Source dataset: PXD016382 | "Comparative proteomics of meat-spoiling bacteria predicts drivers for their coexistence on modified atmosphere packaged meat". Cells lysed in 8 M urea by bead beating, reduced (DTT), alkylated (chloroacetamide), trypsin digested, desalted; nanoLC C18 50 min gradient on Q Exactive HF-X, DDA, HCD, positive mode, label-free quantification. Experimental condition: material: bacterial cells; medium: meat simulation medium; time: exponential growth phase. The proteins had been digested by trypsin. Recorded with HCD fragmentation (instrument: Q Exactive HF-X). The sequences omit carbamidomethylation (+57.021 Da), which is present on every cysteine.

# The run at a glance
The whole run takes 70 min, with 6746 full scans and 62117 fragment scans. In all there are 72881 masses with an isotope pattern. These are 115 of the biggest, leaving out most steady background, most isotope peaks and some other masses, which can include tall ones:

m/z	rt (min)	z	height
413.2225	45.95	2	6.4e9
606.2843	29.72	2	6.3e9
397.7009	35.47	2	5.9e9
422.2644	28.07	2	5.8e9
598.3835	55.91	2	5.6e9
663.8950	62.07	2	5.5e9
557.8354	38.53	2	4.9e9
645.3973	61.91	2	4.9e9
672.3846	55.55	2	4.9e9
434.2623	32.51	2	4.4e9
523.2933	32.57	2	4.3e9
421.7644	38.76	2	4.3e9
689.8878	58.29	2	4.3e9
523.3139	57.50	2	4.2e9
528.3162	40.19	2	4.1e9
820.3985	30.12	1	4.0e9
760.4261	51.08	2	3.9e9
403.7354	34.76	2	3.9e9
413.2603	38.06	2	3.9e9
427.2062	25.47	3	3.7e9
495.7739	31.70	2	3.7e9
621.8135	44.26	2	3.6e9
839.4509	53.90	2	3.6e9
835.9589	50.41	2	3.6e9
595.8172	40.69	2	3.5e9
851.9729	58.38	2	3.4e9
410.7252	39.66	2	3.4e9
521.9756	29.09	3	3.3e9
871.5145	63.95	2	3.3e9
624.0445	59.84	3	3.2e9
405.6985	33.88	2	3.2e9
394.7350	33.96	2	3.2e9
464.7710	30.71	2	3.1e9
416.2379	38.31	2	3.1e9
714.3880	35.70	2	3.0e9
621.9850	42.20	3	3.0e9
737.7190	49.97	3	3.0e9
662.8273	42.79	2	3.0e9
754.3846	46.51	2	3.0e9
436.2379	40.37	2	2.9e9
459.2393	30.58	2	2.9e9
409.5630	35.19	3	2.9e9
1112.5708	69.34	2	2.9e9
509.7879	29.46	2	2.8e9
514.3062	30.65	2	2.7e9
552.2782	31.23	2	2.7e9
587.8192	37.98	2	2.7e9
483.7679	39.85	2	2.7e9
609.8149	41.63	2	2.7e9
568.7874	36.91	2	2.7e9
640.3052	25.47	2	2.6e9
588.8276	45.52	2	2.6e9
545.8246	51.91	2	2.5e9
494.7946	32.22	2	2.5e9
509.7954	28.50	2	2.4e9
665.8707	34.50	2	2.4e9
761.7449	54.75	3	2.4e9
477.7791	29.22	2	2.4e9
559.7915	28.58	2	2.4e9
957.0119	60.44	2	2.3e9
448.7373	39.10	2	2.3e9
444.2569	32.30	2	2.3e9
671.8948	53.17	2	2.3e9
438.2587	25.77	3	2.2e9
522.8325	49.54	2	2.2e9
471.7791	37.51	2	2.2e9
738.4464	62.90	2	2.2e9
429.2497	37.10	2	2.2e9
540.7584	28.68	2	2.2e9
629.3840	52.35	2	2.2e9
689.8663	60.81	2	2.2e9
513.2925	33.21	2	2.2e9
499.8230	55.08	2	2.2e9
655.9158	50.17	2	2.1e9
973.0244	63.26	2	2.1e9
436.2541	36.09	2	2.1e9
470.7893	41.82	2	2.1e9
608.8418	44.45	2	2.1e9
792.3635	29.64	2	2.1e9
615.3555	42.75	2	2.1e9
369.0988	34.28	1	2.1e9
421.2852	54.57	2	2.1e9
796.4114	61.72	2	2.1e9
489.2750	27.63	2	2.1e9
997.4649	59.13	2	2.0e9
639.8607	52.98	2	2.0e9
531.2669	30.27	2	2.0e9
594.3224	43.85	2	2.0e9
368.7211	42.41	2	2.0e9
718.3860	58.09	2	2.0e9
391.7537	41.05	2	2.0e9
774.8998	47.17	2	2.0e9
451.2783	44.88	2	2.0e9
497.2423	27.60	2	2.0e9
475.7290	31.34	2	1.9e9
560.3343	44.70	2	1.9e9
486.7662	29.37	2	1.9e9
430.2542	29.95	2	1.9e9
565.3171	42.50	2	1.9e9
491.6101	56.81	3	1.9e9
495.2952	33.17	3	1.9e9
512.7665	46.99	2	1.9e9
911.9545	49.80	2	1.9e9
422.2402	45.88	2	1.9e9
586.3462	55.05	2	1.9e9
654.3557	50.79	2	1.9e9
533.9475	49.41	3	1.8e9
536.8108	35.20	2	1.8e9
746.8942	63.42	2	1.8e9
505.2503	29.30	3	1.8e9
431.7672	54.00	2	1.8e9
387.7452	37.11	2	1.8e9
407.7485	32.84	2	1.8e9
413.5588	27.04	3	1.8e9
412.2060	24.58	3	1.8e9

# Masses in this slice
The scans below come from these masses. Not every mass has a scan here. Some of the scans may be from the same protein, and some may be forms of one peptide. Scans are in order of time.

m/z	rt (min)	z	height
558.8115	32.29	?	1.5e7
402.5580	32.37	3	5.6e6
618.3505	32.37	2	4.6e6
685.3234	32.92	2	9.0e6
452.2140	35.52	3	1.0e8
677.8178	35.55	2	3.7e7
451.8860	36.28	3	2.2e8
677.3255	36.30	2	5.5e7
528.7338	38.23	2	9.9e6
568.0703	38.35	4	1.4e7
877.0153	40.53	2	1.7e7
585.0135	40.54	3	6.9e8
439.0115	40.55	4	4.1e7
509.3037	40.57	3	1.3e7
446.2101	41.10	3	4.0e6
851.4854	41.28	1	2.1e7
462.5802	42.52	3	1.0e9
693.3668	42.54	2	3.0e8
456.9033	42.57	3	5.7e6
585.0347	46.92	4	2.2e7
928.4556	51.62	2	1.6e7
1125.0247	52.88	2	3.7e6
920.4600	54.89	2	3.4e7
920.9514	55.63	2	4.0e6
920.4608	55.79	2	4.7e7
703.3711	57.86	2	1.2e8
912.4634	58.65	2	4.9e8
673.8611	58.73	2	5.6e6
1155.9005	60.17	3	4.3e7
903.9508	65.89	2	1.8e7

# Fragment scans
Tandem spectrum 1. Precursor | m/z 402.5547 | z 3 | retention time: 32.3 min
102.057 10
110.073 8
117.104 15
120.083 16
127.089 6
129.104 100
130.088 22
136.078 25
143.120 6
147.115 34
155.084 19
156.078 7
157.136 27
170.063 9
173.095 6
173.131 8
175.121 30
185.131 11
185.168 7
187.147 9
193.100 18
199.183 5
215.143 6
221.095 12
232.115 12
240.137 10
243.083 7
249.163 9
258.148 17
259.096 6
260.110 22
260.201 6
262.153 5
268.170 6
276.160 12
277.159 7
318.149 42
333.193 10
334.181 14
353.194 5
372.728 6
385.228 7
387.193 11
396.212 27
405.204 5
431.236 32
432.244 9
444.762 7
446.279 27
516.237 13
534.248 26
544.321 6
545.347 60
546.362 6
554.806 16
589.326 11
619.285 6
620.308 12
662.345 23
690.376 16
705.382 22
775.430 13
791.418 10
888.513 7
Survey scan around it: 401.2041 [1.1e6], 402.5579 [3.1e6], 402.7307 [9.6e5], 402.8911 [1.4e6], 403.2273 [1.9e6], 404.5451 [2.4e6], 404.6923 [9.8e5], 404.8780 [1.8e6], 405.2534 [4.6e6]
Peaks accounted for: {"147.115": "y1 +K", "276.160": "y2 +E", "405.204": "y3 +E", "534.248": "y4 +E", "662.345": "y5 +K", "775.430": "y6 +I", "888.513": "y7 +L", "444.762": "y7²⁺", "554.806": "y9²⁺ +GY", "155.084": "b2 +PG", "318.149": "b3 +Y", "431.236": "b4 +L", "544.321": "b5 +I", "129.104": "y1-H2O", "130.088": "y1-NH3", "258.148": "y2-H2O", "387.193": "y3-H2O", "516.237": "y4-H2O", "127.089": "a2", "334.181": "int GYL", "102.057": "E immonium", "136.078": "Y immonium"}
Potential peptides:
- PGYLIKEEEK [90%]
Protein: Formate acetyltransferase (pflB, A0A2R8A076)

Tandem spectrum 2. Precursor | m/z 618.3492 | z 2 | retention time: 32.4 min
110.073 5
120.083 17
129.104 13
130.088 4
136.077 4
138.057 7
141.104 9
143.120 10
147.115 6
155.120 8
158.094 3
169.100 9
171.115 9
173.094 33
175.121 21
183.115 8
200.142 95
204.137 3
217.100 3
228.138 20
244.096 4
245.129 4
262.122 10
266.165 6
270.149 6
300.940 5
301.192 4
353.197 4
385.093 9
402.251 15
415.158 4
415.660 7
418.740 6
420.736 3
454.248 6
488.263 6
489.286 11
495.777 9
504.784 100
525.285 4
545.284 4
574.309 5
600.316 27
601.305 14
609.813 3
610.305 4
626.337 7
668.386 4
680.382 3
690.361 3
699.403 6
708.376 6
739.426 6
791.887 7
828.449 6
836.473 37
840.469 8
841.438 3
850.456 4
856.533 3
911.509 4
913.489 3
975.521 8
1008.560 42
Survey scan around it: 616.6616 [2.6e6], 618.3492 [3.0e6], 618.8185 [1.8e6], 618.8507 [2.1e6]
Peaks accounted for: {"173.094": "y2 +PG", "301.192": "y3 +K", "525.285": "y5 +SH", "626.337": "y6 +T", "739.426": "y7 +I", "840.469": "y8 +T", "420.736": "y8²⁺", "911.509": "y9 +A", "1008.560": "y10 +P", "504.784": "y10²⁺", "228.138": "b2 +NI", "495.777": "y10-H2O²⁺", "200.142": "a2", "141.104": "int PA-CO", "169.100": "int PA", "266.165": "int HK", "270.149": "int PAT", "353.197": "int SHK", "454.248": "int TSHK", "110.073": "H immonium"}
Potential peptides:
- NIPATITSHKPG [99%]
Protein: Formate acetyltransferase (pflB, A0A2R8A076)

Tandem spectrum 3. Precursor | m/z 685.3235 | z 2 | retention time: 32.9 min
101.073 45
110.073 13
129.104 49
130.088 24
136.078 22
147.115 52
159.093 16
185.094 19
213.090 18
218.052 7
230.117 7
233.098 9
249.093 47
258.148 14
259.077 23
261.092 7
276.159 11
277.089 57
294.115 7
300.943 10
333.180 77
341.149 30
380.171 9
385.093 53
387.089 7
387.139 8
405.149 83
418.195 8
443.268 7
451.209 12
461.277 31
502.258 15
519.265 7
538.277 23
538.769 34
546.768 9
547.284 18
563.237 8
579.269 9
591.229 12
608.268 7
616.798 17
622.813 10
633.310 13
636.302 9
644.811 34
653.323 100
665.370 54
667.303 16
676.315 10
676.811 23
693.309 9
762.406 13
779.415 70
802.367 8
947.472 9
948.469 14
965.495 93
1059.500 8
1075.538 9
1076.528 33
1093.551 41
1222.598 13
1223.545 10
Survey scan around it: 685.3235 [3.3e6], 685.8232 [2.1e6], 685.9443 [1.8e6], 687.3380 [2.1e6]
Peaks accounted for: {"147.115": "y1 +K", "276.159": "y2 +E", "333.180": "y3 +G", "461.277": "y4 +K", "665.370": "y6 +GF", "779.415": "y7 +N", "965.495": "y8 +W", "1093.551": "y9 +Q", "547.284": "y9²⁺", "1222.598": "y10 +E", "277.089": "b2 +M(+15.99)E", "405.149": "b3 +Q", "591.229": "b4 +W", "129.104": "y1-H2O", "130.088": "y1-NH3", "258.148": "y2-H2O", "443.268": "y4-H2O", "948.469": "y8-NH3", "1075.538": "y9-H2O", "1076.528": "y9-NH3", "538.277": "y9-H2O²⁺", "538.769": "y9-NH3²⁺", "213.090": "b2-CH4SO", "259.077": "b2-H2O", "341.149": "b3-CH4SO", "387.139": "b3-H2O", "249.093": "a2", "563.237": "a4", "653.323": "precursor-CH4SO²⁺", "676.315": "precursor-H2O²⁺", "676.811": "precursor-NH3²⁺", "101.073": "Q immonium", "159.093": "W immonium"}
Potential peptides:
- M(+15.99)EQWNGFKGEK [99%]
Protein: Formate acetyltransferase (pflB, A0A2R8A076)

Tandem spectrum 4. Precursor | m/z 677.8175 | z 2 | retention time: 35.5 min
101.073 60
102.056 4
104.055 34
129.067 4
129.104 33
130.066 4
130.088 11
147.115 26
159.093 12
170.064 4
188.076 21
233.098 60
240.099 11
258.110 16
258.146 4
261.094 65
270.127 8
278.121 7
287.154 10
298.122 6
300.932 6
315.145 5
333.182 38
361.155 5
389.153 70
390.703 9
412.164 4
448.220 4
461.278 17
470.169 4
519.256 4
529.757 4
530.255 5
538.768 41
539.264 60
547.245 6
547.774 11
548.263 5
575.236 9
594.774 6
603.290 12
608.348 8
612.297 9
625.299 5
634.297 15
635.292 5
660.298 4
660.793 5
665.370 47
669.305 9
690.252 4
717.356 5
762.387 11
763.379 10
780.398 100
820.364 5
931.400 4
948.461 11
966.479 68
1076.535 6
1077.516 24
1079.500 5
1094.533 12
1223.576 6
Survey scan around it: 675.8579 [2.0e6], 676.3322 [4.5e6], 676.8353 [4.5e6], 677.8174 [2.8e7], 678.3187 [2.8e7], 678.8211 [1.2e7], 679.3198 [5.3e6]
Compared with scan 3, the neutral mass is about 15.01 Da lighter. The peaks in common include scan 3's y1, y3, y4 and y6.
Peaks accounted for: {"147.115": "y1 +K", "333.182": "y3 +GE", "461.278": "y4 +K", "608.348": "y5 +F", "665.370": "y6 +G", "780.398": "y7 +N(+0.98)", "390.703": "y7²⁺", "966.479": "y8 +W", "1094.533": "y9 +Q", "547.774": "y9²⁺", "1223.576": "y10 +E", "612.297": "y10²⁺", "261.094": "b2 +ME", "389.153": "b3 +Q", "575.236": "b4 +W", "129.104": "y1-H2O", "130.088": "y1-NH3", "258.146": "y2-H2O", "762.387": "y7-H2O", "948.461": "y8-H2O", "1076.535": "y9-H2O", "1077.516": "y9-NH3", "538.768": "y9-H2O²⁺", "539.264": "y9-NH3²⁺", "603.290": "y10-H2O²⁺", "233.098": "a2", "361.155": "a3", "669.305": "precursor-NH3²⁺", "240.099": "int EQ-H2O", "258.110": "int EQ", "101.073": "Q immonium", "102.056": "E immonium", "104.055": "M immonium", "159.093": "W immonium"}
Potential peptides:
- MEQWN(+0.98)GFKGEK [99%]
Protein: Formate acetyltransferase (pflB, A0A2R8A076)

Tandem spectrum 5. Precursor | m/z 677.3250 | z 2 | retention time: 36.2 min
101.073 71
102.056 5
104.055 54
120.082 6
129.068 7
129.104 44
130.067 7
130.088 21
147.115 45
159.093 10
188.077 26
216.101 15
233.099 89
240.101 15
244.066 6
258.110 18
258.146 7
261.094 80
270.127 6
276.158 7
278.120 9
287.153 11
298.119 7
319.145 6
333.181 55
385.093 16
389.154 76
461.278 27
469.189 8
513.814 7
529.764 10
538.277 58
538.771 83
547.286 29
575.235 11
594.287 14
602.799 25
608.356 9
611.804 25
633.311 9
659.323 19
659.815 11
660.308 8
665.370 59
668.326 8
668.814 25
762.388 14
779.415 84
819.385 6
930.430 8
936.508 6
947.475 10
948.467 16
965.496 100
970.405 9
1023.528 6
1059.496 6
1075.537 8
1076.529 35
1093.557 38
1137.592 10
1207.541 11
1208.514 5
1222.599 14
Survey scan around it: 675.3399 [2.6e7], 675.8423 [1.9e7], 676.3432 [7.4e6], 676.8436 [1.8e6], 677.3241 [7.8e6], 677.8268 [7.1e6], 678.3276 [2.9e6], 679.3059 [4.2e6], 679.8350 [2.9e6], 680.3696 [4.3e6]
Relative to scan 4, the neutral mass is about 0.98 Da lighter. Recurring here: that scan's b2, b3, b4, y1, y3, y4 and y6. Moved by the same mass, divided by the ion's charge: scan 4's y7 to 779.415, y8 to 965.496, y9 to 1093.557, y9²⁺ to 547.286, y10 to 1222.599.
Peaks accounted for: {"147.115": "y1 +K", "276.158": "y2 +E", "333.181": "y3 +G", "461.278": "y4 +K", "665.370": "y6 +GF", "779.415": "y7 +N", "965.496": "y8 +W", "1093.557": "y9 +Q", "547.286": "y9²⁺", "1222.599": "y10 +E", "611.804": "y10²⁺", "261.094": "b2 +ME", "389.154": "b3 +Q", "575.235": "b4 +W", "1207.541": "b10", "129.104": "y1-H2O", "130.088": "y1-NH3", "258.146": "y2-H2O", "762.388": "y7-NH3", "948.467": "y8-NH3", "1075.537": "y9-H2O", "1076.529": "y9-NH3", "538.277": "y9-H2O²⁺", "538.771": "y9-NH3²⁺", "602.799": "y10-H2O²⁺", "233.099": "a2", "668.326": "precursor-H2O²⁺", "668.814": "precursor-NH3²⁺", "240.101": "int EQ-H2O", "258.110": "int EQ", "319.145": "int NGF", "101.073": "Q immonium", "102.056": "E immonium", "104.055": "M immonium", "120.082": "F immonium", "159.093": "W immonium"}
Potential peptides:
- MEQWNGFKGEK [99%]
Protein: Formate acetyltransferase (pflB, A0A2R8A076)

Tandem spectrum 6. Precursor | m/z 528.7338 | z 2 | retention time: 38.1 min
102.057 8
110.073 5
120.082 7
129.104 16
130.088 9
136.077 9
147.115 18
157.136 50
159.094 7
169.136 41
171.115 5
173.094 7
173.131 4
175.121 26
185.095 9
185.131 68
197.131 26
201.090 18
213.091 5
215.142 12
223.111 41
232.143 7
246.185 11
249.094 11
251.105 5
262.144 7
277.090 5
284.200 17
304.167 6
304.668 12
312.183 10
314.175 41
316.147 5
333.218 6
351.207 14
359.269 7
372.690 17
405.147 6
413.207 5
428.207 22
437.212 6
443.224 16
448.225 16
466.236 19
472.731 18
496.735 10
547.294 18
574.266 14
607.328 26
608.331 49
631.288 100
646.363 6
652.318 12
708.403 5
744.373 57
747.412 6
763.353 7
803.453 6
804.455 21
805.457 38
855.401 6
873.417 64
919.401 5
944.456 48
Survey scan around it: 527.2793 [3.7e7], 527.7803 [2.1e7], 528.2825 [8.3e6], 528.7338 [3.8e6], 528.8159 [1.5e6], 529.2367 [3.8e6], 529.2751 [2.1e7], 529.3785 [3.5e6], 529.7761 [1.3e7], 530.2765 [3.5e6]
Compared with scan 3, the neutral mass is about 313.18 Da lighter. Recurring here: scan 3's b2, b3 and y1. Shifted by that mass: scan 3's y7 to 466.236 (y4 here), y8 to 652.318 (y5 here).
Peaks accounted for: {"147.115": "y1 +K", "351.207": "y3 +GF", "466.236": "y4 +N(+0.98)", "652.318": "y5 +W", "277.090": "b2 +M(+15.99)E", "405.147": "b3 +Q", "129.104": "y1-H2O", "130.088": "y1-NH3", "448.225": "y4-H2O", "763.353": "y6-NH3", "213.091": "b2-CH4SO", "249.094": "a2", "496.735": "precursor-CH4SO²⁺", "102.057": "E immonium", "120.082": "F immonium", "159.094": "W immonium"}
Potential peptides:
- M(+15.99)EQWN(+0.98)GFK [85%]
- anything else [15%]
Protein: Formate acetyltransferase (pflB, A0A2R8A076)

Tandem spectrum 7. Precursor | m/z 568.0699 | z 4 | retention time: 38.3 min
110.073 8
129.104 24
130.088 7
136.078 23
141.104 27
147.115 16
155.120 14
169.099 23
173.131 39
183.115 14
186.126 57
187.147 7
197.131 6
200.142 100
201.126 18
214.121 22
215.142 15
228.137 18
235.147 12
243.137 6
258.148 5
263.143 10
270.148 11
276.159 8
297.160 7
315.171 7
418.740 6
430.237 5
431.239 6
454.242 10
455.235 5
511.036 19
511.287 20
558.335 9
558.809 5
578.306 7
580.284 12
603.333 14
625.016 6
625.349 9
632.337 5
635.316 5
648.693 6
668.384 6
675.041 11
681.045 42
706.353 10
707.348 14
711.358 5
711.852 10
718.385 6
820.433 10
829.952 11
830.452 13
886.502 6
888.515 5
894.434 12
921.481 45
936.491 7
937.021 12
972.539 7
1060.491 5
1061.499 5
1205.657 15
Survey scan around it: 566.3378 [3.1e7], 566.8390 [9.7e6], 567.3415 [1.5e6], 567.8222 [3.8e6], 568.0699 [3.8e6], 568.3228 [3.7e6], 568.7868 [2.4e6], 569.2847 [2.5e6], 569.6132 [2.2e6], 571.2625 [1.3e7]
Peaks accounted for: {"147.115": "y1 +K", "276.159": "y2 +E", "888.515": "y7", "1205.657": "y10 +PGY", "603.333": "y10²⁺", "829.952": "y14²⁺", "886.502": "y15²⁺ +I", "937.021": "y16²⁺ +T", "625.016": "y16³⁺", "972.539": "y17²⁺ +A", "648.693": "y17³⁺", "681.045": "y18³⁺ +P", "511.036": "y18⁴⁺", "228.137": "b2 +NI", "129.104": "y1-H2O", "130.088": "y1-NH3", "258.148": "y2-H2O", "200.142": "a2", "270.148": "int PAT", "110.073": "H immonium", "136.078": "Y immonium", "511.287": "y18⁴⁺ iso1", "625.349": "y16³⁺ iso1", "830.452": "y14²⁺ iso1"}
Potential peptides:
- NIPATITSHKPGYLIKEEEK via the M+1 peak [90%]
Protein: Formate acetyltransferase (pflB, A0A2R8A076)

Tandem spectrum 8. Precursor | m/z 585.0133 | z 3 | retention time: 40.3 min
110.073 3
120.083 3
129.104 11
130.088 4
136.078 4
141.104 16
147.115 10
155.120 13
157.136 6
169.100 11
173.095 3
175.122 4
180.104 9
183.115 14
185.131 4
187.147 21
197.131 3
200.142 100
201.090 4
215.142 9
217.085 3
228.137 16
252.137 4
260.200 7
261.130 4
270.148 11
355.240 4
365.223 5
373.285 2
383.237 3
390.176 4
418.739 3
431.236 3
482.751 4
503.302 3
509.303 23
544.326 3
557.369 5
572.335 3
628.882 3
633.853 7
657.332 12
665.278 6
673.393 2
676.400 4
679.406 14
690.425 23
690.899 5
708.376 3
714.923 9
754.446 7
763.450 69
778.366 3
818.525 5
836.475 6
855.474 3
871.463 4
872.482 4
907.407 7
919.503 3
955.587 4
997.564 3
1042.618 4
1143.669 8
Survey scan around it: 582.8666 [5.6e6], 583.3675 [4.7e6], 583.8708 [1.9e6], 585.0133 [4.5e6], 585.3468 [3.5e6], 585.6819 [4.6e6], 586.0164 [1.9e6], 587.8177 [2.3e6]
Against scan 2, the neutral mass is about 517.33 Da heavier. Shared peaks include that scan's b2. Moved by the same mass, divided by the ion's charge: scan 2's y2 to 690.425 (y6 here), y3 to 818.525 (y7 here), y5 to 1042.618 (y9 here), y6 to 1143.669 (y10 here), y8²⁺ to 679.406 (y12²⁺ here).
Peaks accounted for: {"147.115": "y1 +K", "260.200": "y2 +I", "373.285": "y3 +L", "187.147": "y3²⁺", "690.425": "y6 +PGY", "818.525": "y7 +K", "955.587": "y8 +H", "1042.618": "y9 +S", "1143.669": "y10 +T", "572.335": "y10²⁺", "628.882": "y11²⁺ +I", "679.406": "y12²⁺ +T", "714.923": "y13²⁺ +A", "763.450": "y14²⁺ +P", "509.303": "y14³⁺", "228.137": "b2 +NI", "129.104": "y1-H2O", "130.088": "y1-NH3", "754.446": "y14-H2O²⁺", "200.142": "a2", "141.104": "int PA-CO", "169.100": "int PA", "173.095": "int AT", "197.131": "int TI-H2O", "215.142": "int TI", "252.137": "int PAT-H2O", "270.148": "int PAT", "383.237": "int IPAT", "431.236": "int PGYL", "110.073": "H immonium", "136.078": "Y immonium"}
Potential peptides:
- NIPATITSHKPGYLIK [99%]
Protein: Formate acetyltransferase (pflB, A0A2R8A076)

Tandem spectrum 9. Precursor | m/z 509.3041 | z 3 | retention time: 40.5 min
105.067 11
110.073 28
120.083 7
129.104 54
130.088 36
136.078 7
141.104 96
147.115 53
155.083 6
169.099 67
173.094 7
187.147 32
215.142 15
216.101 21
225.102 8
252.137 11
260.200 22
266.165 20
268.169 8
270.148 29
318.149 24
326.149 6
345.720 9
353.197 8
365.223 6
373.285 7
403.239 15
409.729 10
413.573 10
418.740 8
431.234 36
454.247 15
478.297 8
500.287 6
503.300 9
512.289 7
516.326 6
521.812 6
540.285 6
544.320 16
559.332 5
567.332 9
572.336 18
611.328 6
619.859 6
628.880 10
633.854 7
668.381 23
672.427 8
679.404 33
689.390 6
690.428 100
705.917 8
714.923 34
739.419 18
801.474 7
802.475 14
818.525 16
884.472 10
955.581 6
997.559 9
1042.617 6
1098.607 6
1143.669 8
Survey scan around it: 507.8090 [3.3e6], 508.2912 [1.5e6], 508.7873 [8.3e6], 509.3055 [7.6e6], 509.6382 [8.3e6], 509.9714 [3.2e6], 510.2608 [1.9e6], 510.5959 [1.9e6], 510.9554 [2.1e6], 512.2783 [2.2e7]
Compared with scan 8, the neutral mass is about 227.13 Da lighter. The two peak together, so the shorter may have broken off the longer in the ion source. The peaks in common include that scan's y7, y8, y9, y10, y10²⁺, y11²⁺, y12²⁺ and y13²⁺.
Peaks accounted for: {"147.115": "y1 +K", "260.200": "y2 +I", "373.285": "y3 +L", "187.147": "y3²⁺", "690.428": "y6 +PGY", "345.720": "y6²⁺", "818.525": "y7 +K", "955.581": "y8 +H", "478.297": "y8²⁺", "1042.617": "y9 +S", "521.812": "y9²⁺", "1143.669": "y10 +T", "572.336": "y10²⁺", "628.880": "y11²⁺ +I", "679.404": "y12²⁺ +T", "714.923": "y13²⁺ +A", "169.099": "b2 +PA", "270.148": "b3 +T", "418.740": "b8²⁺", "633.854": "b12²⁺", "129.104": "y1-H2O", "130.088": "y1-NH3", "705.917": "y13-H2O²⁺", "252.137": "b3-H2O", "365.223": "b4-H2O", "141.104": "a2", "503.300": "precursor-H2O³⁺", "155.083": "int PG", "173.094": "int AT", "215.142": "int TI", "225.102": "int SH", "266.165": "int HK", "318.149": "int PGY", "326.149": "int TSH", "353.197": "int SHK", "431.234": "int PGYL", "454.247": "int TSHK", "544.320": "int PGYLI", "110.073": "H immonium", "136.078": "Y immonium"}
Potential peptides:
- PATITSHKPGYLIK [99%]
Protein: Formate acetyltransferase (pflB, A0A2R8A076)

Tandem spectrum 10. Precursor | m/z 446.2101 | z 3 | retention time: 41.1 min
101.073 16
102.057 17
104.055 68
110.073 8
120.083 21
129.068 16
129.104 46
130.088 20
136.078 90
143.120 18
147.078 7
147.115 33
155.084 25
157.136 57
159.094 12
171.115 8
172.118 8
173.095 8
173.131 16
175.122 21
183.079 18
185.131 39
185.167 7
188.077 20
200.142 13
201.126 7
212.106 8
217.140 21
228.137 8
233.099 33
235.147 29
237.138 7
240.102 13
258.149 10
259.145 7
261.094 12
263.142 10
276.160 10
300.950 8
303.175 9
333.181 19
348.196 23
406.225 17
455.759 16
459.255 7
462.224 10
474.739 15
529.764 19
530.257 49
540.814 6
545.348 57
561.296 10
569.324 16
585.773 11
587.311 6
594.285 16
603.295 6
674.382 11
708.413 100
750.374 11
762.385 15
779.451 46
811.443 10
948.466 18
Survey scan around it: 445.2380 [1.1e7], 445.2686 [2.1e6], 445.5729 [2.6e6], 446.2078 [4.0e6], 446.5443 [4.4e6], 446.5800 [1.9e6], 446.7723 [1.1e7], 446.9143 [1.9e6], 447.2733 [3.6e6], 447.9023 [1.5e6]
Relative to scan 5, this peptide measures about 17.03 Da lighter. Shared peaks include scan 5's b2, y1, y2 and y3. Shifted by that mass, divided by the ion's charge: scan 5's y7 to 762.385, y8 to 948.466, y10²⁺ to 603.295.
Peaks accounted for: {"147.115": "y1 +K", "276.160": "y2 +E", "333.181": "y3 +G", "762.385": "y7", "948.466": "y8 +W", "474.739": "y8²⁺", "603.295": "y10²⁺ +EQ", "261.094": "b2 +ME", "129.104": "y1-H2O", "130.088": "y1-NH3", "258.149": "y2-H2O", "529.764": "y9-H2O²⁺", "530.257": "y9-NH3²⁺", "594.285": "y10-H2O²⁺", "233.099": "a2", "101.073": "Q immonium", "102.057": "E immonium", "104.055": "M immonium", "120.083": "F immonium", "159.094": "W immonium"}
Potential peptides:
- MEQWN(-17.03)GFKGEK [70%]
- anything else [30%]
Protein: Formate acetyltransferase (pflB, A0A2R8A076), if the peptide is right

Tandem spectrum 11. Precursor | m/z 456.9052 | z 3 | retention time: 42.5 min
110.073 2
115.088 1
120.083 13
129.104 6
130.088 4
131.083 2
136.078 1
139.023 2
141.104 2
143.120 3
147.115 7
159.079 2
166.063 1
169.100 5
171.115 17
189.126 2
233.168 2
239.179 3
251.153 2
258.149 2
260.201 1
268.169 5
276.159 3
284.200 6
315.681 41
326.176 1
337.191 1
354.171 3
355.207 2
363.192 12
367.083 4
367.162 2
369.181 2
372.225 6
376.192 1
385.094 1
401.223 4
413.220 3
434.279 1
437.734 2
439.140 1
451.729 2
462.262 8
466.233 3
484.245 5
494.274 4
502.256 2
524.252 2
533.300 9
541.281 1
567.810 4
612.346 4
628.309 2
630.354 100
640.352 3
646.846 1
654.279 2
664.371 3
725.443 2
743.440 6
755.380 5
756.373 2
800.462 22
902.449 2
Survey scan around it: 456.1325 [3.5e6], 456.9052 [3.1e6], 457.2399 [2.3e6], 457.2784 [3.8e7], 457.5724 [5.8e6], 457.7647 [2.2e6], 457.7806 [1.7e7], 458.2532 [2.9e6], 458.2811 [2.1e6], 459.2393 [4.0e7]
Peaks accounted for: {"147.115": "y1 +K", "276.159": "y2 +E", "413.220": "y3 +H", "541.281": "y4 +Q", "640.352": "y5 +V", "755.380": "y6 +D", "902.449": "y7 +F", "451.729": "y7²⁺", "628.309": "y10²⁺ +Q(-17.03)EL", "354.171": "b3 +LQ(-17.03)E", "129.104": "y1-H2O", "130.088": "y1-NH3", "258.149": "y2-H2O", "524.252": "y4-NH3", "326.176": "a3", "110.073": "H immonium", "120.083": "F immonium"}
Potential peptides:
- LQ(-17.03)ELFDVQHEK [70%]
- anything else [30%]
Protein: Formate acetyltransferase (pflB, A0A2R8A076), if the peptide is right

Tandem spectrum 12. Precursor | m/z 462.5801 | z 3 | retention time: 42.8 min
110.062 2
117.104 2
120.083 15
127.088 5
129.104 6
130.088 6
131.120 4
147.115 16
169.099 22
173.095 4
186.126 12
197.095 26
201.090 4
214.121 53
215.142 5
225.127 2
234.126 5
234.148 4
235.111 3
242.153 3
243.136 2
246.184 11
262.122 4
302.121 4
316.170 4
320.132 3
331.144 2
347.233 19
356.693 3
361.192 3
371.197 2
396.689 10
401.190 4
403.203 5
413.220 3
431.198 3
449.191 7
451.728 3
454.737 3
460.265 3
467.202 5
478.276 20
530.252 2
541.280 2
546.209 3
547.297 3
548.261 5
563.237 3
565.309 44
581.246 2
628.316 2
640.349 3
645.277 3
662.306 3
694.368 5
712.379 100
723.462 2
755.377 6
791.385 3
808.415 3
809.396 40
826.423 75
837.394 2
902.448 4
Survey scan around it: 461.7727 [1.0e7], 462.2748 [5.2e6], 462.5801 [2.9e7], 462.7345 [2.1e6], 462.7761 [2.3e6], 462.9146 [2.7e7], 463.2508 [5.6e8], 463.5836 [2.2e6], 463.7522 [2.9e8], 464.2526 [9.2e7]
Peaks accounted for: {"147.115": "y1 +K", "413.220": "y3 +HE", "541.280": "y4 +Q", "640.349": "y5 +V", "755.377": "y6 +D", "902.448": "y7 +F", "451.728": "y7²⁺", "242.153": "b2 +LQ", "371.197": "b3 +E", "129.104": "y1-H2O", "130.088": "y1-NH3", "225.127": "b2-NH3", "120.083": "F immonium"}
Potential peptides:
- LQELFDVQHEK [90%]
Protein: Formate acetyltransferase (pflB, A0A2R8A076)
Probable second peptide in the scan: VNFSMTVK (2+, m/z 463.25): b2 214.121, y2 246.184, y3 347.233, b3 361.192, y4 478.276, y5 565.309, y6 712.379, y7 826.423

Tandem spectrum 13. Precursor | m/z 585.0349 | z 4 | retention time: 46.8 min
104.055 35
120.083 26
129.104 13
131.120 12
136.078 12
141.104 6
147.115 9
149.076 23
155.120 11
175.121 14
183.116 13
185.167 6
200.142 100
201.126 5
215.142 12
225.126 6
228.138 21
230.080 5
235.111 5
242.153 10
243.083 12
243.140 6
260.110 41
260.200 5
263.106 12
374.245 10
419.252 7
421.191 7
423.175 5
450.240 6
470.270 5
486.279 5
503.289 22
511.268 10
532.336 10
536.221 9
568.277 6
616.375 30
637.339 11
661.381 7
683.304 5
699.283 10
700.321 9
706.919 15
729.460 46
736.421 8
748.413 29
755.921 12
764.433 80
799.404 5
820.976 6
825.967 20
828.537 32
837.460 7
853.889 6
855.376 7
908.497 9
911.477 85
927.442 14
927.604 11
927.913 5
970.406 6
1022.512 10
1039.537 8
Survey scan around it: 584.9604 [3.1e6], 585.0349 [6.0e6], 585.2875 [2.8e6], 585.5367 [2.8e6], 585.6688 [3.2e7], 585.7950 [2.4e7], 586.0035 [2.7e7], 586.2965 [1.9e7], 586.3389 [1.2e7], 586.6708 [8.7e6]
Peaks accounted for: {"175.121": "y1 +R", "421.191": "y3 +MD", "536.221": "y4 +D", "699.283": "y5 +Y", "855.376": "y7 +GV", "970.406": "y8 +N(+0.98)", "853.889": "y14²⁺", "242.153": "b2 +LQ", "225.126": "b2-NH3", "104.055": "M immonium", "120.083": "F immonium", "136.078": "Y immonium"}
Potential peptides:
- LQELFDVQHEKN(+0.98)GVYDMDR [90%]
Protein: Formate acetyltransferase (pflB, A0A2R8A076)

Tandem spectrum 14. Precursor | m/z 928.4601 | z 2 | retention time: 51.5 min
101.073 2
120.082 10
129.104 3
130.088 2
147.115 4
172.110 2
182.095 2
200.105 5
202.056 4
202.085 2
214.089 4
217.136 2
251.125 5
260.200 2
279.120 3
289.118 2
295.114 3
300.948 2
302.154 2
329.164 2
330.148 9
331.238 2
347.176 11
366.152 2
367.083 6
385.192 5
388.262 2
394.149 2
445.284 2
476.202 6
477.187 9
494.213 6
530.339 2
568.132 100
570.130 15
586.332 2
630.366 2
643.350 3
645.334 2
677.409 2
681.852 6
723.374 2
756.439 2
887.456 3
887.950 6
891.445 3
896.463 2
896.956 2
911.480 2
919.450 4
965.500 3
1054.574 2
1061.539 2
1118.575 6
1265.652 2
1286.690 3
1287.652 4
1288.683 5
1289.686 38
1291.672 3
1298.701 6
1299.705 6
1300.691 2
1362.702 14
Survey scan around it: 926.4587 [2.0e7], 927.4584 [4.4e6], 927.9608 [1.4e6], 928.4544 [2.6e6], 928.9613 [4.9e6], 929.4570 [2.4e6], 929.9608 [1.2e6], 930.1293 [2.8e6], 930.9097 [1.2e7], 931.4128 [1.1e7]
Peaks accounted for: {"147.115": "y1 +K", "260.200": "y2 +L", "331.238": "y3 +A", "445.284": "y4 +N", "630.366": "y6 +AN", "891.445": "y8 +NM(+15.99)", "1118.575": "y11 +GGI", "1265.652": "y12 +F", "1362.702": "y13 +P", "681.852": "y13²⁺", "200.105": "b2 +QA", "347.176": "b3 +F", "494.213": "b4 +M(+15.99)", "129.104": "y1-H2O", "130.088": "y1-NH3", "1054.574": "y11-CH4SO", "1298.701": "y13-CH4SO", "182.095": "b2-H2O", "329.164": "b3-H2O", "330.148": "b3-NH3", "476.202": "b4-H2O", "477.187": "b4-NH3", "101.073": "a1", "172.110": "a2", "896.463": "precursor-CH4SO²⁺", "919.450": "precursor-H2O²⁺", "302.154": "int PFG", "366.152": "int AFM(+15.99)", "120.082": "F immonium", "896.956": "precursor-CH4SO²⁺ iso1", "1299.705": "y13-CH4SO iso1"}
Potential peptides:
- QAFM(+15.99)PFGGINM(+15.99)ANNALK [99%]
Protein: Formate acetyltransferase (pflB, A0A2R8A076)

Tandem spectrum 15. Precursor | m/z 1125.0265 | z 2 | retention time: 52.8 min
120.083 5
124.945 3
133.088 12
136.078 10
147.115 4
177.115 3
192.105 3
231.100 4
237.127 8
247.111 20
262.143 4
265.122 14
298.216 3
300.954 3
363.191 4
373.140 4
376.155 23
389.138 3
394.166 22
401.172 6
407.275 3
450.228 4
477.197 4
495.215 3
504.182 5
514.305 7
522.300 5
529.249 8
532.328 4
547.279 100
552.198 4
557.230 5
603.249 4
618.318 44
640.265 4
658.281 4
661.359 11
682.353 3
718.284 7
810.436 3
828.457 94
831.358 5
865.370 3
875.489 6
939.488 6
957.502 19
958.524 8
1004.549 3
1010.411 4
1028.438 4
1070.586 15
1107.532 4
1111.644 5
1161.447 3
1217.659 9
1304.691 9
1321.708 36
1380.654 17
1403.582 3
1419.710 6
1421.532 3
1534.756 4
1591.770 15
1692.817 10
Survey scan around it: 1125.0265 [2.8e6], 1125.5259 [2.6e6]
Peaks accounted for: {"147.115": "y1 +K", "262.143": "y2 +D", "363.191": "y3 +T", "450.228": "y4 +S", "547.279": "y5 +P", "618.318": "y6 +A", "828.457": "y8 +PI", "957.502": "y9 +E", "1070.586": "y10 +L", "1217.659": "y11 +F", "1304.691": "y12 +S", "1419.710": "y13 +D", "1534.756": "y14 +D", "1591.770": "y15 +G", "1692.817": "y16 +T", "265.122": "b2 +YT", "394.166": "b3 +E", "557.230": "b4 +Y", "658.281": "b5 +T", "939.488": "y9-H2O", "247.111": "b2-H2O", "376.155": "b3-H2O", "640.265": "b5-H2O", "1161.447": "b10-H2O", "1403.582": "b12-H2O", "237.127": "a2", "231.100": "int TE", "389.138": "int TGDD", "401.172": "int PSTD", "495.215": "int TEYT", "120.083": "F immonium", "136.078": "Y immonium"}
Potential peptides:
- YTEYTGDDSFLEPIAPSTDK [99%]
Protein: Formate acetyltransferase (pflB, A0A2R8A076)

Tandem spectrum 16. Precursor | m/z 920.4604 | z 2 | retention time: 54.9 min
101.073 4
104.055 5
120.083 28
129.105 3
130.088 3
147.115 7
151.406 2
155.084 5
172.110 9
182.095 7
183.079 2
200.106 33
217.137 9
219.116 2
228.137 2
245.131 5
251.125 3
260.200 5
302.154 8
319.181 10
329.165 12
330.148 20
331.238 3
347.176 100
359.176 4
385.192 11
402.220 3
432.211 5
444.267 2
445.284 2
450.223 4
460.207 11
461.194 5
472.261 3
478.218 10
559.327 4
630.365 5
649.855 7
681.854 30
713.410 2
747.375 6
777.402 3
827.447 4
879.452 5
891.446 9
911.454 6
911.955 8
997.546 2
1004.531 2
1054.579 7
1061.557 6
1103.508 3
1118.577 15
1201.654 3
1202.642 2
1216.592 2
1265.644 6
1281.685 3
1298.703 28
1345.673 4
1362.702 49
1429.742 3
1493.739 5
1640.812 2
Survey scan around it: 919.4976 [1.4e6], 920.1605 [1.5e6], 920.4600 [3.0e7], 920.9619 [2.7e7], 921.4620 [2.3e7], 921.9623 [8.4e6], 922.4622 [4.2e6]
Relative to scan 14, this peptide measures about 16.00 Da lighter. Recurring here: that scan's y3, y4, y6, y8, y11, y12, y13 and y13²⁺. Shifted by that mass: scan 14's b4 to 478.218.
Peaks accounted for: {"147.115": "y1 +K", "260.200": "y2 +L", "331.238": "y3 +A", "445.284": "y4 +N", "559.327": "y5 +N", "630.365": "y6 +A", "777.402": "y7 +M(+15.99)", "891.446": "y8 +N", "1004.531": "y9 +I", "1061.557": "y10 +G", "1118.577": "y11 +G", "1265.644": "y12 +F", "1362.702": "y13 +P", "681.854": "y13²⁺", "1493.739": "y14 +M", "747.375": "y14²⁺", "1640.812": "y15 +F", "200.106": "b2 +QA", "347.176": "b3 +F", "478.218": "b4 +M", "129.105": "y1-H2O", "130.088": "y1-NH3", "827.447": "y8-CH4SO", "1054.579": "y11-CH4SO", "1201.654": "y12-CH4SO", "1298.703": "y13-CH4SO", "1345.673": "y13-NH3", "649.855": "y13-CH4SO²⁺", "1429.742": "y14-CH4SO", "182.095": "b2-H2O", "183.079": "b2-NH3", "329.165": "b3-H2O", "330.148": "b3-NH3", "460.207": "b4-H2O", "461.194": "b4-NH3", "101.073": "a1", "172.110": "a2", "319.181": "a3", "450.223": "a4", "911.454": "precursor-H2O²⁺", "911.955": "precursor-NH3²⁺", "217.137": "int PF-CO", "219.116": "int AF", "228.137": "int IN", "245.131": "int PF", "302.154": "int PFG", "359.176": "int PFGG", "472.261": "int PFGGI", "104.055": "M immonium", "120.083": "F immonium"}
Potential peptides:
- QAFMPFGGINM(+15.99)ANNALK [99%]
Protein: Formate acetyltransferase (pflB, A0A2R8A076)

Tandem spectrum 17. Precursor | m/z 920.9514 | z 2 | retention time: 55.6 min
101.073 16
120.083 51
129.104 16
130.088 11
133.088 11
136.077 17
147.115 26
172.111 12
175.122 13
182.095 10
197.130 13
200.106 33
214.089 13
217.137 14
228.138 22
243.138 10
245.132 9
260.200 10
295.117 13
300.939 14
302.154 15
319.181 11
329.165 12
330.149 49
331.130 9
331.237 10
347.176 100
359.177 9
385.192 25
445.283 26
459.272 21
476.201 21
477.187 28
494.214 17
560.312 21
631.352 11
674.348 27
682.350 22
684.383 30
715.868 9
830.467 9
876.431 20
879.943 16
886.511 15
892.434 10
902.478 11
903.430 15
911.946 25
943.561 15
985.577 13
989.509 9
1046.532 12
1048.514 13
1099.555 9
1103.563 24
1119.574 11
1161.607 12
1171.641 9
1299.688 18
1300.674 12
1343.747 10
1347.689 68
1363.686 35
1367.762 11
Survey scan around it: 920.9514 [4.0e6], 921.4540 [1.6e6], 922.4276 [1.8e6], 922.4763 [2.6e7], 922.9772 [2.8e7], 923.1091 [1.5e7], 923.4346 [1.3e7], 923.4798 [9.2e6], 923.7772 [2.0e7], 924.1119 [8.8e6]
Against scan 16, the neutral mass is about 0.98 Da heavier. Shared peaks include that scan's b2, b3, y1, y2, y3 and y4. Moved by the same mass: scan 16's y5 to 560.312, y6 to 631.352.
Peaks accounted for: {"147.115": "y1 +K", "260.200": "y2 +L", "331.237": "y3 +A", "445.283": "y4 +N", "560.312": "y5 +N(+0.98)", "631.352": "y6 +A", "876.431": "y8 +NM", "989.509": "y9 +I", "1046.532": "y10 +G", "1103.563": "y11 +G", "1347.689": "y13 +PF", "674.348": "y13²⁺", "200.106": "b2 +QA", "347.176": "b3 +F", "494.214": "b4 +M(+15.99)", "129.104": "y1-H2O", "130.088": "y1-NH3", "182.095": "b2-H2O", "329.165": "b3-H2O", "330.149": "b3-NH3", "476.201": "b4-H2O", "477.187": "b4-NH3", "101.073": "a1", "172.111": "a2", "319.181": "a3", "911.946": "precursor-H2O²⁺", "217.137": "int PF-CO", "228.138": "int IN", "245.132": "int PF", "295.117": "int FM(+15.99)", "302.154": "int PFG", "359.177": "int INM", "120.083": "F immonium"}
Potential peptides:
- QAFM(+15.99)PFGGINMAN(+0.98)NALK [95%]
Protein: Formate acetyltransferase (pflB, A0A2R8A076)

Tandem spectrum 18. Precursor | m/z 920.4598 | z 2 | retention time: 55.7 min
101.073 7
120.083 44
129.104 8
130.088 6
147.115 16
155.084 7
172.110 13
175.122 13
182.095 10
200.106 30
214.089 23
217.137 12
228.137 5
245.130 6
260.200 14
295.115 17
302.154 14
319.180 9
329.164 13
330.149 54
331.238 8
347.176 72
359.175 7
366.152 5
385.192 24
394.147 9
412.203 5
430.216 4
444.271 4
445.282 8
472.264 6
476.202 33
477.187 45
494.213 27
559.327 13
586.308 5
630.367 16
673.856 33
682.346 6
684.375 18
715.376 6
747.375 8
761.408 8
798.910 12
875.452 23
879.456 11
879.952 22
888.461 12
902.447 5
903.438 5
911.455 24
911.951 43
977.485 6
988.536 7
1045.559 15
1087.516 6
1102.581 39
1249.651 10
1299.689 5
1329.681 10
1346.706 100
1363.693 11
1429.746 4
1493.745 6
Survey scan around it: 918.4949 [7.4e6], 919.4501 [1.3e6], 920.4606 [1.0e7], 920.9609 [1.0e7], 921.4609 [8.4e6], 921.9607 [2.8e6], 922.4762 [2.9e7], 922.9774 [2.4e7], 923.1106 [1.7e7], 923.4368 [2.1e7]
The same precursor as scan 16. A modification may sit on another residue here, which would move the fragments between the two sites. Shared peaks include that scan's y1, y2, y3, y4, y5, y6, y14 and y14²⁺.
Peaks accounted for: {"147.115": "y1 +K", "260.200": "y2 +L", "331.238": "y3 +A", "445.282": "y4 +N", "559.327": "y5 +N", "630.367": "y6 +A", "761.408": "y7 +M", "875.452": "y8 +N", "988.536": "y9 +I", "1045.559": "y10 +G", "1102.581": "y11 +G", "1249.651": "y12 +F", "1346.706": "y13 +P", "673.856": "y13²⁺", "1493.745": "y14 +M(+15.99)", "747.375": "y14²⁺", "200.106": "b2 +QA", "347.176": "b3 +F", "494.213": "b4 +M(+15.99)", "129.104": "y1-H2O", "130.088": "y1-NH3", "1329.681": "y13-NH3", "1429.746": "y14-CH4SO", "715.376": "y14-CH4SO²⁺", "182.095": "b2-H2O", "329.164": "b3-H2O", "330.149": "b3-NH3", "430.216": "b4-CH4SO", "476.202": "b4-H2O", "477.187": "b4-NH3", "101.073": "a1", "172.110": "a2", "319.180": "a3", "888.461": "precursor-CH4SO²⁺", "911.455": "precursor-H2O²⁺", "911.951": "precursor-NH3²⁺", "217.137": "int PF-CO", "228.137": "int IN", "245.130": "int PF", "295.115": "int FM(+15.99)", "302.154": "int PFG", "359.175": "int PFGG", "366.152": "int AFM(+15.99)", "472.264": "int PFGGI", "586.308": "int PFGGIN", "120.083": "F immonium"}
Potential peptides:
- QAFM(+15.99)PFGGINMANNALK [99%]
Protein: Formate acetyltransferase (pflB, A0A2R8A076)

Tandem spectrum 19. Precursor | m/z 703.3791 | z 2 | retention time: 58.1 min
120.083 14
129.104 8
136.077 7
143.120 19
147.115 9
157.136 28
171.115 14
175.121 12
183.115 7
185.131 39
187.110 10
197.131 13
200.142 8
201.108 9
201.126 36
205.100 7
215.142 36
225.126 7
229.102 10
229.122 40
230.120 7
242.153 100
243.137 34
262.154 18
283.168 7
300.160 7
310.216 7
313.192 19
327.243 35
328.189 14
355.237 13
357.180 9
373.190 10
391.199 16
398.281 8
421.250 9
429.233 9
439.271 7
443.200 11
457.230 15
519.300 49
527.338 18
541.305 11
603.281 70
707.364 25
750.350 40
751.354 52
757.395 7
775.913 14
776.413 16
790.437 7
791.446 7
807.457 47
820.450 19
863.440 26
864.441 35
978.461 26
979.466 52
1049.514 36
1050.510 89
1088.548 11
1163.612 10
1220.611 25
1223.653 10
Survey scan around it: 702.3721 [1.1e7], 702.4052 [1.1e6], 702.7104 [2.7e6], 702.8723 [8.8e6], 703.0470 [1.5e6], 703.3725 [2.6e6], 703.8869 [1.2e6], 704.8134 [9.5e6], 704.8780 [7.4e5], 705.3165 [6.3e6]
Peaks accounted for: -
Potential peptides: no reliable match

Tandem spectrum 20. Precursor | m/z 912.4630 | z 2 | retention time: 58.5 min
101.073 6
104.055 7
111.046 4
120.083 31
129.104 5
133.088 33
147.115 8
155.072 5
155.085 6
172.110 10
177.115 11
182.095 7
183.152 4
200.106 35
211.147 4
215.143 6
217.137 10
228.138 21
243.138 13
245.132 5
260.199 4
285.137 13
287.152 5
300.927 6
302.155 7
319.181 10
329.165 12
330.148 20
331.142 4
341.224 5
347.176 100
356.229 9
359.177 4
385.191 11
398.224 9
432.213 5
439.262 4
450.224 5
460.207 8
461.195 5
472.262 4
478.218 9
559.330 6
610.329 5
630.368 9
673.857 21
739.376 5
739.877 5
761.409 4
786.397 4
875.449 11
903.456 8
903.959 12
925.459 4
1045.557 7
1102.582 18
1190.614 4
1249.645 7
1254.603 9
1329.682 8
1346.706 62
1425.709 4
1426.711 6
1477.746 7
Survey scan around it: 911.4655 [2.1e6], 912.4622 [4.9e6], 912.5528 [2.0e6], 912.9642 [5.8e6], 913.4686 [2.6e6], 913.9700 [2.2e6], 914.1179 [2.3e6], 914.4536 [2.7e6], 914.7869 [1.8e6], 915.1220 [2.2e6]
Relative to scan 18, this peptide measures about 15.99 Da lighter. Shared peaks include scan 18's y6, y7, y8, y10, y11, y12, y13 and y13²⁺. Shifted by that mass, divided by the ion's charge: that scan's b4 to 478.218, y14 to 1477.746, y14²⁺ to 739.376.
Peaks accounted for: {"147.115": "y1 +K", "260.199": "y2 +L", "559.330": "y5 +NNA", "630.368": "y6 +A", "761.409": "y7 +M", "875.449": "y8 +N", "1045.557": "y10 +GI", "1102.582": "y11 +G", "1249.645": "y12 +F", "1346.706": "y13 +P", "673.857": "y13²⁺", "1477.746": "y14 +M", "739.376": "y14²⁺", "200.106": "b2 +QA", "347.176": "b3 +F", "478.218": "b4 +M", "129.104": "y1-H2O", "1329.682": "y13-NH3", "182.095": "b2-H2O", "329.165": "b3-H2O", "330.148": "b3-NH3", "460.207": "b4-H2O", "461.195": "b4-NH3", "101.073": "a1", "172.110": "a2", "319.181": "a3", "450.224": "a4", "903.456": "precursor-H2O²⁺", "217.137": "int PF-CO", "228.138": "int IN", "245.132": "int PF", "302.155": "int PFG", "359.177": "int INM", "472.262": "int PFGGI", "104.055": "M immonium", "120.083": "F immonium", "739.877": "y14²⁺ iso1", "903.959": "precursor-H2O²⁺ iso1"}
Potential peptides:
- QAFMPFGGINMANNALK [99%]
Protein: Formate acetyltransferase (pflB, A0A2R8A076)

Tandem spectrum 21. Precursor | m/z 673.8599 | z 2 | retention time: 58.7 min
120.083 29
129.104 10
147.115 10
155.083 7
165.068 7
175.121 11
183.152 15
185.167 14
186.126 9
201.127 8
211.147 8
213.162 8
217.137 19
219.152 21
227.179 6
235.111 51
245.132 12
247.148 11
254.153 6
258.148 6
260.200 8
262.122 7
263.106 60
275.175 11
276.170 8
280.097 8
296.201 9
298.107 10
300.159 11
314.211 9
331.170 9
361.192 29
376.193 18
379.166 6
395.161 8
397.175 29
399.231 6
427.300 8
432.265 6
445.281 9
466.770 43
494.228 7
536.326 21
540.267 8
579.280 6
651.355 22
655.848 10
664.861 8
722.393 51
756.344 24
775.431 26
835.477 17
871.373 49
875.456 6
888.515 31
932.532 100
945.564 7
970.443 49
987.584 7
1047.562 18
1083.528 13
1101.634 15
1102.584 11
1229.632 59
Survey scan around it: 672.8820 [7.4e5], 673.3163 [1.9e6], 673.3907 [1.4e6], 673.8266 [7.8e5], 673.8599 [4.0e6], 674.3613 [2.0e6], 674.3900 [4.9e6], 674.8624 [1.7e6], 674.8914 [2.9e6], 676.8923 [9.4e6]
Against scan 20, the neutral mass is about 477.21 Da lighter. The peaks in common include scan 20's y1, y2, y8 and y11.
Peaks accounted for: {"147.115": "y1 +K", "260.200": "y2 +L", "445.281": "y4 +NA", "875.456": "y8", "1102.584": "y11 +GGI", "245.132": "b2 +PF", "129.104": "y1-H2O", "314.211": "y3-NH3", "217.137": "a2", "120.083": "F immonium"}
Potential peptides:
- PFGGINMANNALK [55%]
- anything else [45%]
Protein: Formate acetyltransferase (pflB, A0A2R8A076), if the peptide is right

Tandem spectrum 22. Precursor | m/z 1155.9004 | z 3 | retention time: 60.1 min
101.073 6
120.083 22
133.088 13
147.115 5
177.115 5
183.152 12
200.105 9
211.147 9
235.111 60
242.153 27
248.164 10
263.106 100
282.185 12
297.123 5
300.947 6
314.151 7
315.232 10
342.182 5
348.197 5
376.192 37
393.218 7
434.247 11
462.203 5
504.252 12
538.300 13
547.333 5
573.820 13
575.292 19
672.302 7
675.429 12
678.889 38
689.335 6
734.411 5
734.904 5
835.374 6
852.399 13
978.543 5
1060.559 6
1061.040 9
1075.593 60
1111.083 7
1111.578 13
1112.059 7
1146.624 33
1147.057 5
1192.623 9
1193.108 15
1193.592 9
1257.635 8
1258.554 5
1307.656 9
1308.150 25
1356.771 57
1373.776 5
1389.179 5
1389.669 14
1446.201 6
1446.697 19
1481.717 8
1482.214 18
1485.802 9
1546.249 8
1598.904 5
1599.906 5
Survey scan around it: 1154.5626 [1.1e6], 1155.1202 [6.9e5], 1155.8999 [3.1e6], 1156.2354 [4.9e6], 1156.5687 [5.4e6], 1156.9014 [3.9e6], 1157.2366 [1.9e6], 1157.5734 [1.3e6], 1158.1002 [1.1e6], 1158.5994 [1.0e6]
Peaks accounted for: {"147.115": "y1 +K", "248.164": "y2 +T", "434.247": "y3 +W", "547.333": "y4 +L", "675.429": "y5 +K", "978.543": "y8 +STD", "1075.593": "y9 +P", "538.300": "y9²⁺", "1146.624": "y10 +A", "573.820": "y10²⁺", "1356.771": "y12 +PI", "678.889": "y12²⁺", "1485.802": "y13 +E", "1598.904": "y14 +L", "1307.656": "y23²⁺", "1389.179": "y24²⁺ +Y", "1446.201": "y25²⁺ +N", "1481.717": "y26²⁺ +A", "263.106": "b2 +DF", "376.192": "b3 +I", "504.252": "b4 +Q", "575.292": "b5 +A", "689.335": "b6 +N", "852.399": "b7 +Y", "734.411": "y13-H2O²⁺", "734.904": "y13-NH3²⁺", "672.302": "b6-NH3", "835.374": "b7-NH3", "235.111": "a2", "348.197": "a3", "183.152": "int PI-CO", "200.105": "int QA", "211.147": "int PI", "242.153": "int IQ", "282.185": "int PIA", "314.151": "int QAN", "101.073": "Q immonium", "120.083": "F immonium", "1308.150": "y23²⁺ iso1", "1389.669": "y24²⁺ iso1", "1482.214": "y26²⁺ iso1", "1599.906": "y14 iso1"}
Potential peptides:
- DFIQANYTEYTGDDSFLEPIAPSTDKLWTK [99%]
Protein: Formate acetyltransferase (pflB, A0A2R8A076)

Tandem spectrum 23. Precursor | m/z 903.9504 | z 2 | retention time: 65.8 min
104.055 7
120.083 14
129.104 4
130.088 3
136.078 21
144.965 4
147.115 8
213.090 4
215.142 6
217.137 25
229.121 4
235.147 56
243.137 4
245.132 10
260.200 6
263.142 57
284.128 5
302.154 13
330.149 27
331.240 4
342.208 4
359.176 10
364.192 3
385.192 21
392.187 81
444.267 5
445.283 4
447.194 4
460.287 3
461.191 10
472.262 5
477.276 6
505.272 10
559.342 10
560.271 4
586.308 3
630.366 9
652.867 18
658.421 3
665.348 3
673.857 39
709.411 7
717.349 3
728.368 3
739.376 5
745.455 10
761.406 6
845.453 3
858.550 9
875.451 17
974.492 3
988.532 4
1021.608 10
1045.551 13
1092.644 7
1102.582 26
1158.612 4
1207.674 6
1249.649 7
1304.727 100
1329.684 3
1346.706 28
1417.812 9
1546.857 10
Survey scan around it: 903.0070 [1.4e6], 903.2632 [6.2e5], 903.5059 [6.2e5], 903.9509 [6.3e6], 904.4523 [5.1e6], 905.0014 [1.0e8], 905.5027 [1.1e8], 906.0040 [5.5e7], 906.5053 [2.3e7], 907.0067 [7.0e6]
Compared with scan 20, this peptide measures about 17.03 Da lighter. Shared peaks include that scan's y7, y8, y10, y11, y12, y13, y13²⁺ and y14²⁺. Shifted by that mass: scan 20's b3 to 330.149, b4 to 461.191.
Peaks accounted for: {"147.115": "y1 +K", "260.200": "y2 +L", "331.240": "y3 +A", "445.283": "y4 +N", "630.366": "y6 +AN", "761.406": "y7 +M", "875.451": "y8 +N", "988.532": "y9 +I", "1045.551": "y10 +G", "1102.582": "y11 +G", "1249.649": "y12 +F", "1346.706": "y13 +P", "673.857": "y13²⁺", "739.376": "y14²⁺ +M", "330.149": "b3 +(-17.03)-QAF", "461.191": "b4 +M", "129.104": "y1-H2O", "130.088": "y1-NH3", "1329.684": "y13-NH3", "665.348": "y13-NH3²⁺", "302.154": "a3", "359.176": "int INM", "472.262": "int PFGGI", "586.308": "int PFGGIN", "104.055": "M immonium", "120.083": "F immonium"}
Potential peptides:
- (-17.03)-QAFMPFGGINMANNALK [99%]
Protein: Formate acetyltransferase (pflB, A0A2R8A076)

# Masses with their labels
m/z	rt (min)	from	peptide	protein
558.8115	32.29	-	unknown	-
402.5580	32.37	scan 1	PGYLIKEEEK	pflB
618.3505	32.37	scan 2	NIPATITSHKPG	pflB
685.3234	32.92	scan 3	M(+15.99)EQWNGFKGEK	pflB
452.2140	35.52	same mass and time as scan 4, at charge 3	MEQWN(+0.98)GFKGEK	pflB
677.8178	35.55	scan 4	MEQWN(+0.98)GFKGEK	pflB
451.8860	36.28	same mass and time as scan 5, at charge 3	MEQWNGFKGEK	pflB
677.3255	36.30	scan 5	MEQWNGFKGEK	pflB
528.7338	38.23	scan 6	M(+15.99)EQWN(+0.98)GFK	pflB
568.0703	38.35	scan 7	NIPATITSHKPGYLIKEEEK via the M+1 peak	pflB
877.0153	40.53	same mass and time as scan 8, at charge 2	NIPATITSHKPGYLIK	pflB
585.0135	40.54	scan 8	NIPATITSHKPGYLIK	pflB
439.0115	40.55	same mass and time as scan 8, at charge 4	NIPATITSHKPGYLIK	pflB
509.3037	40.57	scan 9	PATITSHKPGYLIK	pflB
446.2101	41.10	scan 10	MEQWN(-17.03)GFKGEK (uncertain)	pflB, if the peptide is right
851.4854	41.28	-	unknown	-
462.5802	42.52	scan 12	LQELFDVQHEK	pflB
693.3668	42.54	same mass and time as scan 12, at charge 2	LQELFDVQHEK	pflB
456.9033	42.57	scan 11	LQ(-17.03)ELFDVQHEK (uncertain)	pflB, if the peptide is right
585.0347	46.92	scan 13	LQELFDVQHEKN(+0.98)GVYDMDR	pflB
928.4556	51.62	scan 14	QAFM(+15.99)PFGGINM(+15.99)ANNALK	pflB
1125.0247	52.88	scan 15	YTEYTGDDSFLEPIAPSTDK	pflB
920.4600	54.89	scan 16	QAFMPFGGINM(+15.99)ANNALK	pflB
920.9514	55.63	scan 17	QAFM(+15.99)PFGGINMAN(+0.98)NALK	pflB
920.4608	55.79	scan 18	QAFM(+15.99)PFGGINMANNALK	pflB
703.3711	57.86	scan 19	unknown	-
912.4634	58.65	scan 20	QAFMPFGGINMANNALK	pflB
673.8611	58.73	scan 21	PFGGINMANNALK (uncertain)	pflB, if the peptide is right
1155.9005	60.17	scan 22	DFIQANYTEYTGDDSFLEPIAPSTDKLWTK	pflB
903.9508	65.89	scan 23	(-17.03)-QAFMPFGGINMANNALK	pflB

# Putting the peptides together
- Scans 1, 2, 3, 4, 5, 6, 7, 8, 9, 12, 13, 14, 15, 16, 17, 18, 20, 22 and 23: 12 peptides of Formate acetyltransferase (pflB, A0A2R8A076). These scans cover residues 1-11, 20-88 and 100-116 of its 748 residues. Scans 10, 11 and 21 may belong here too.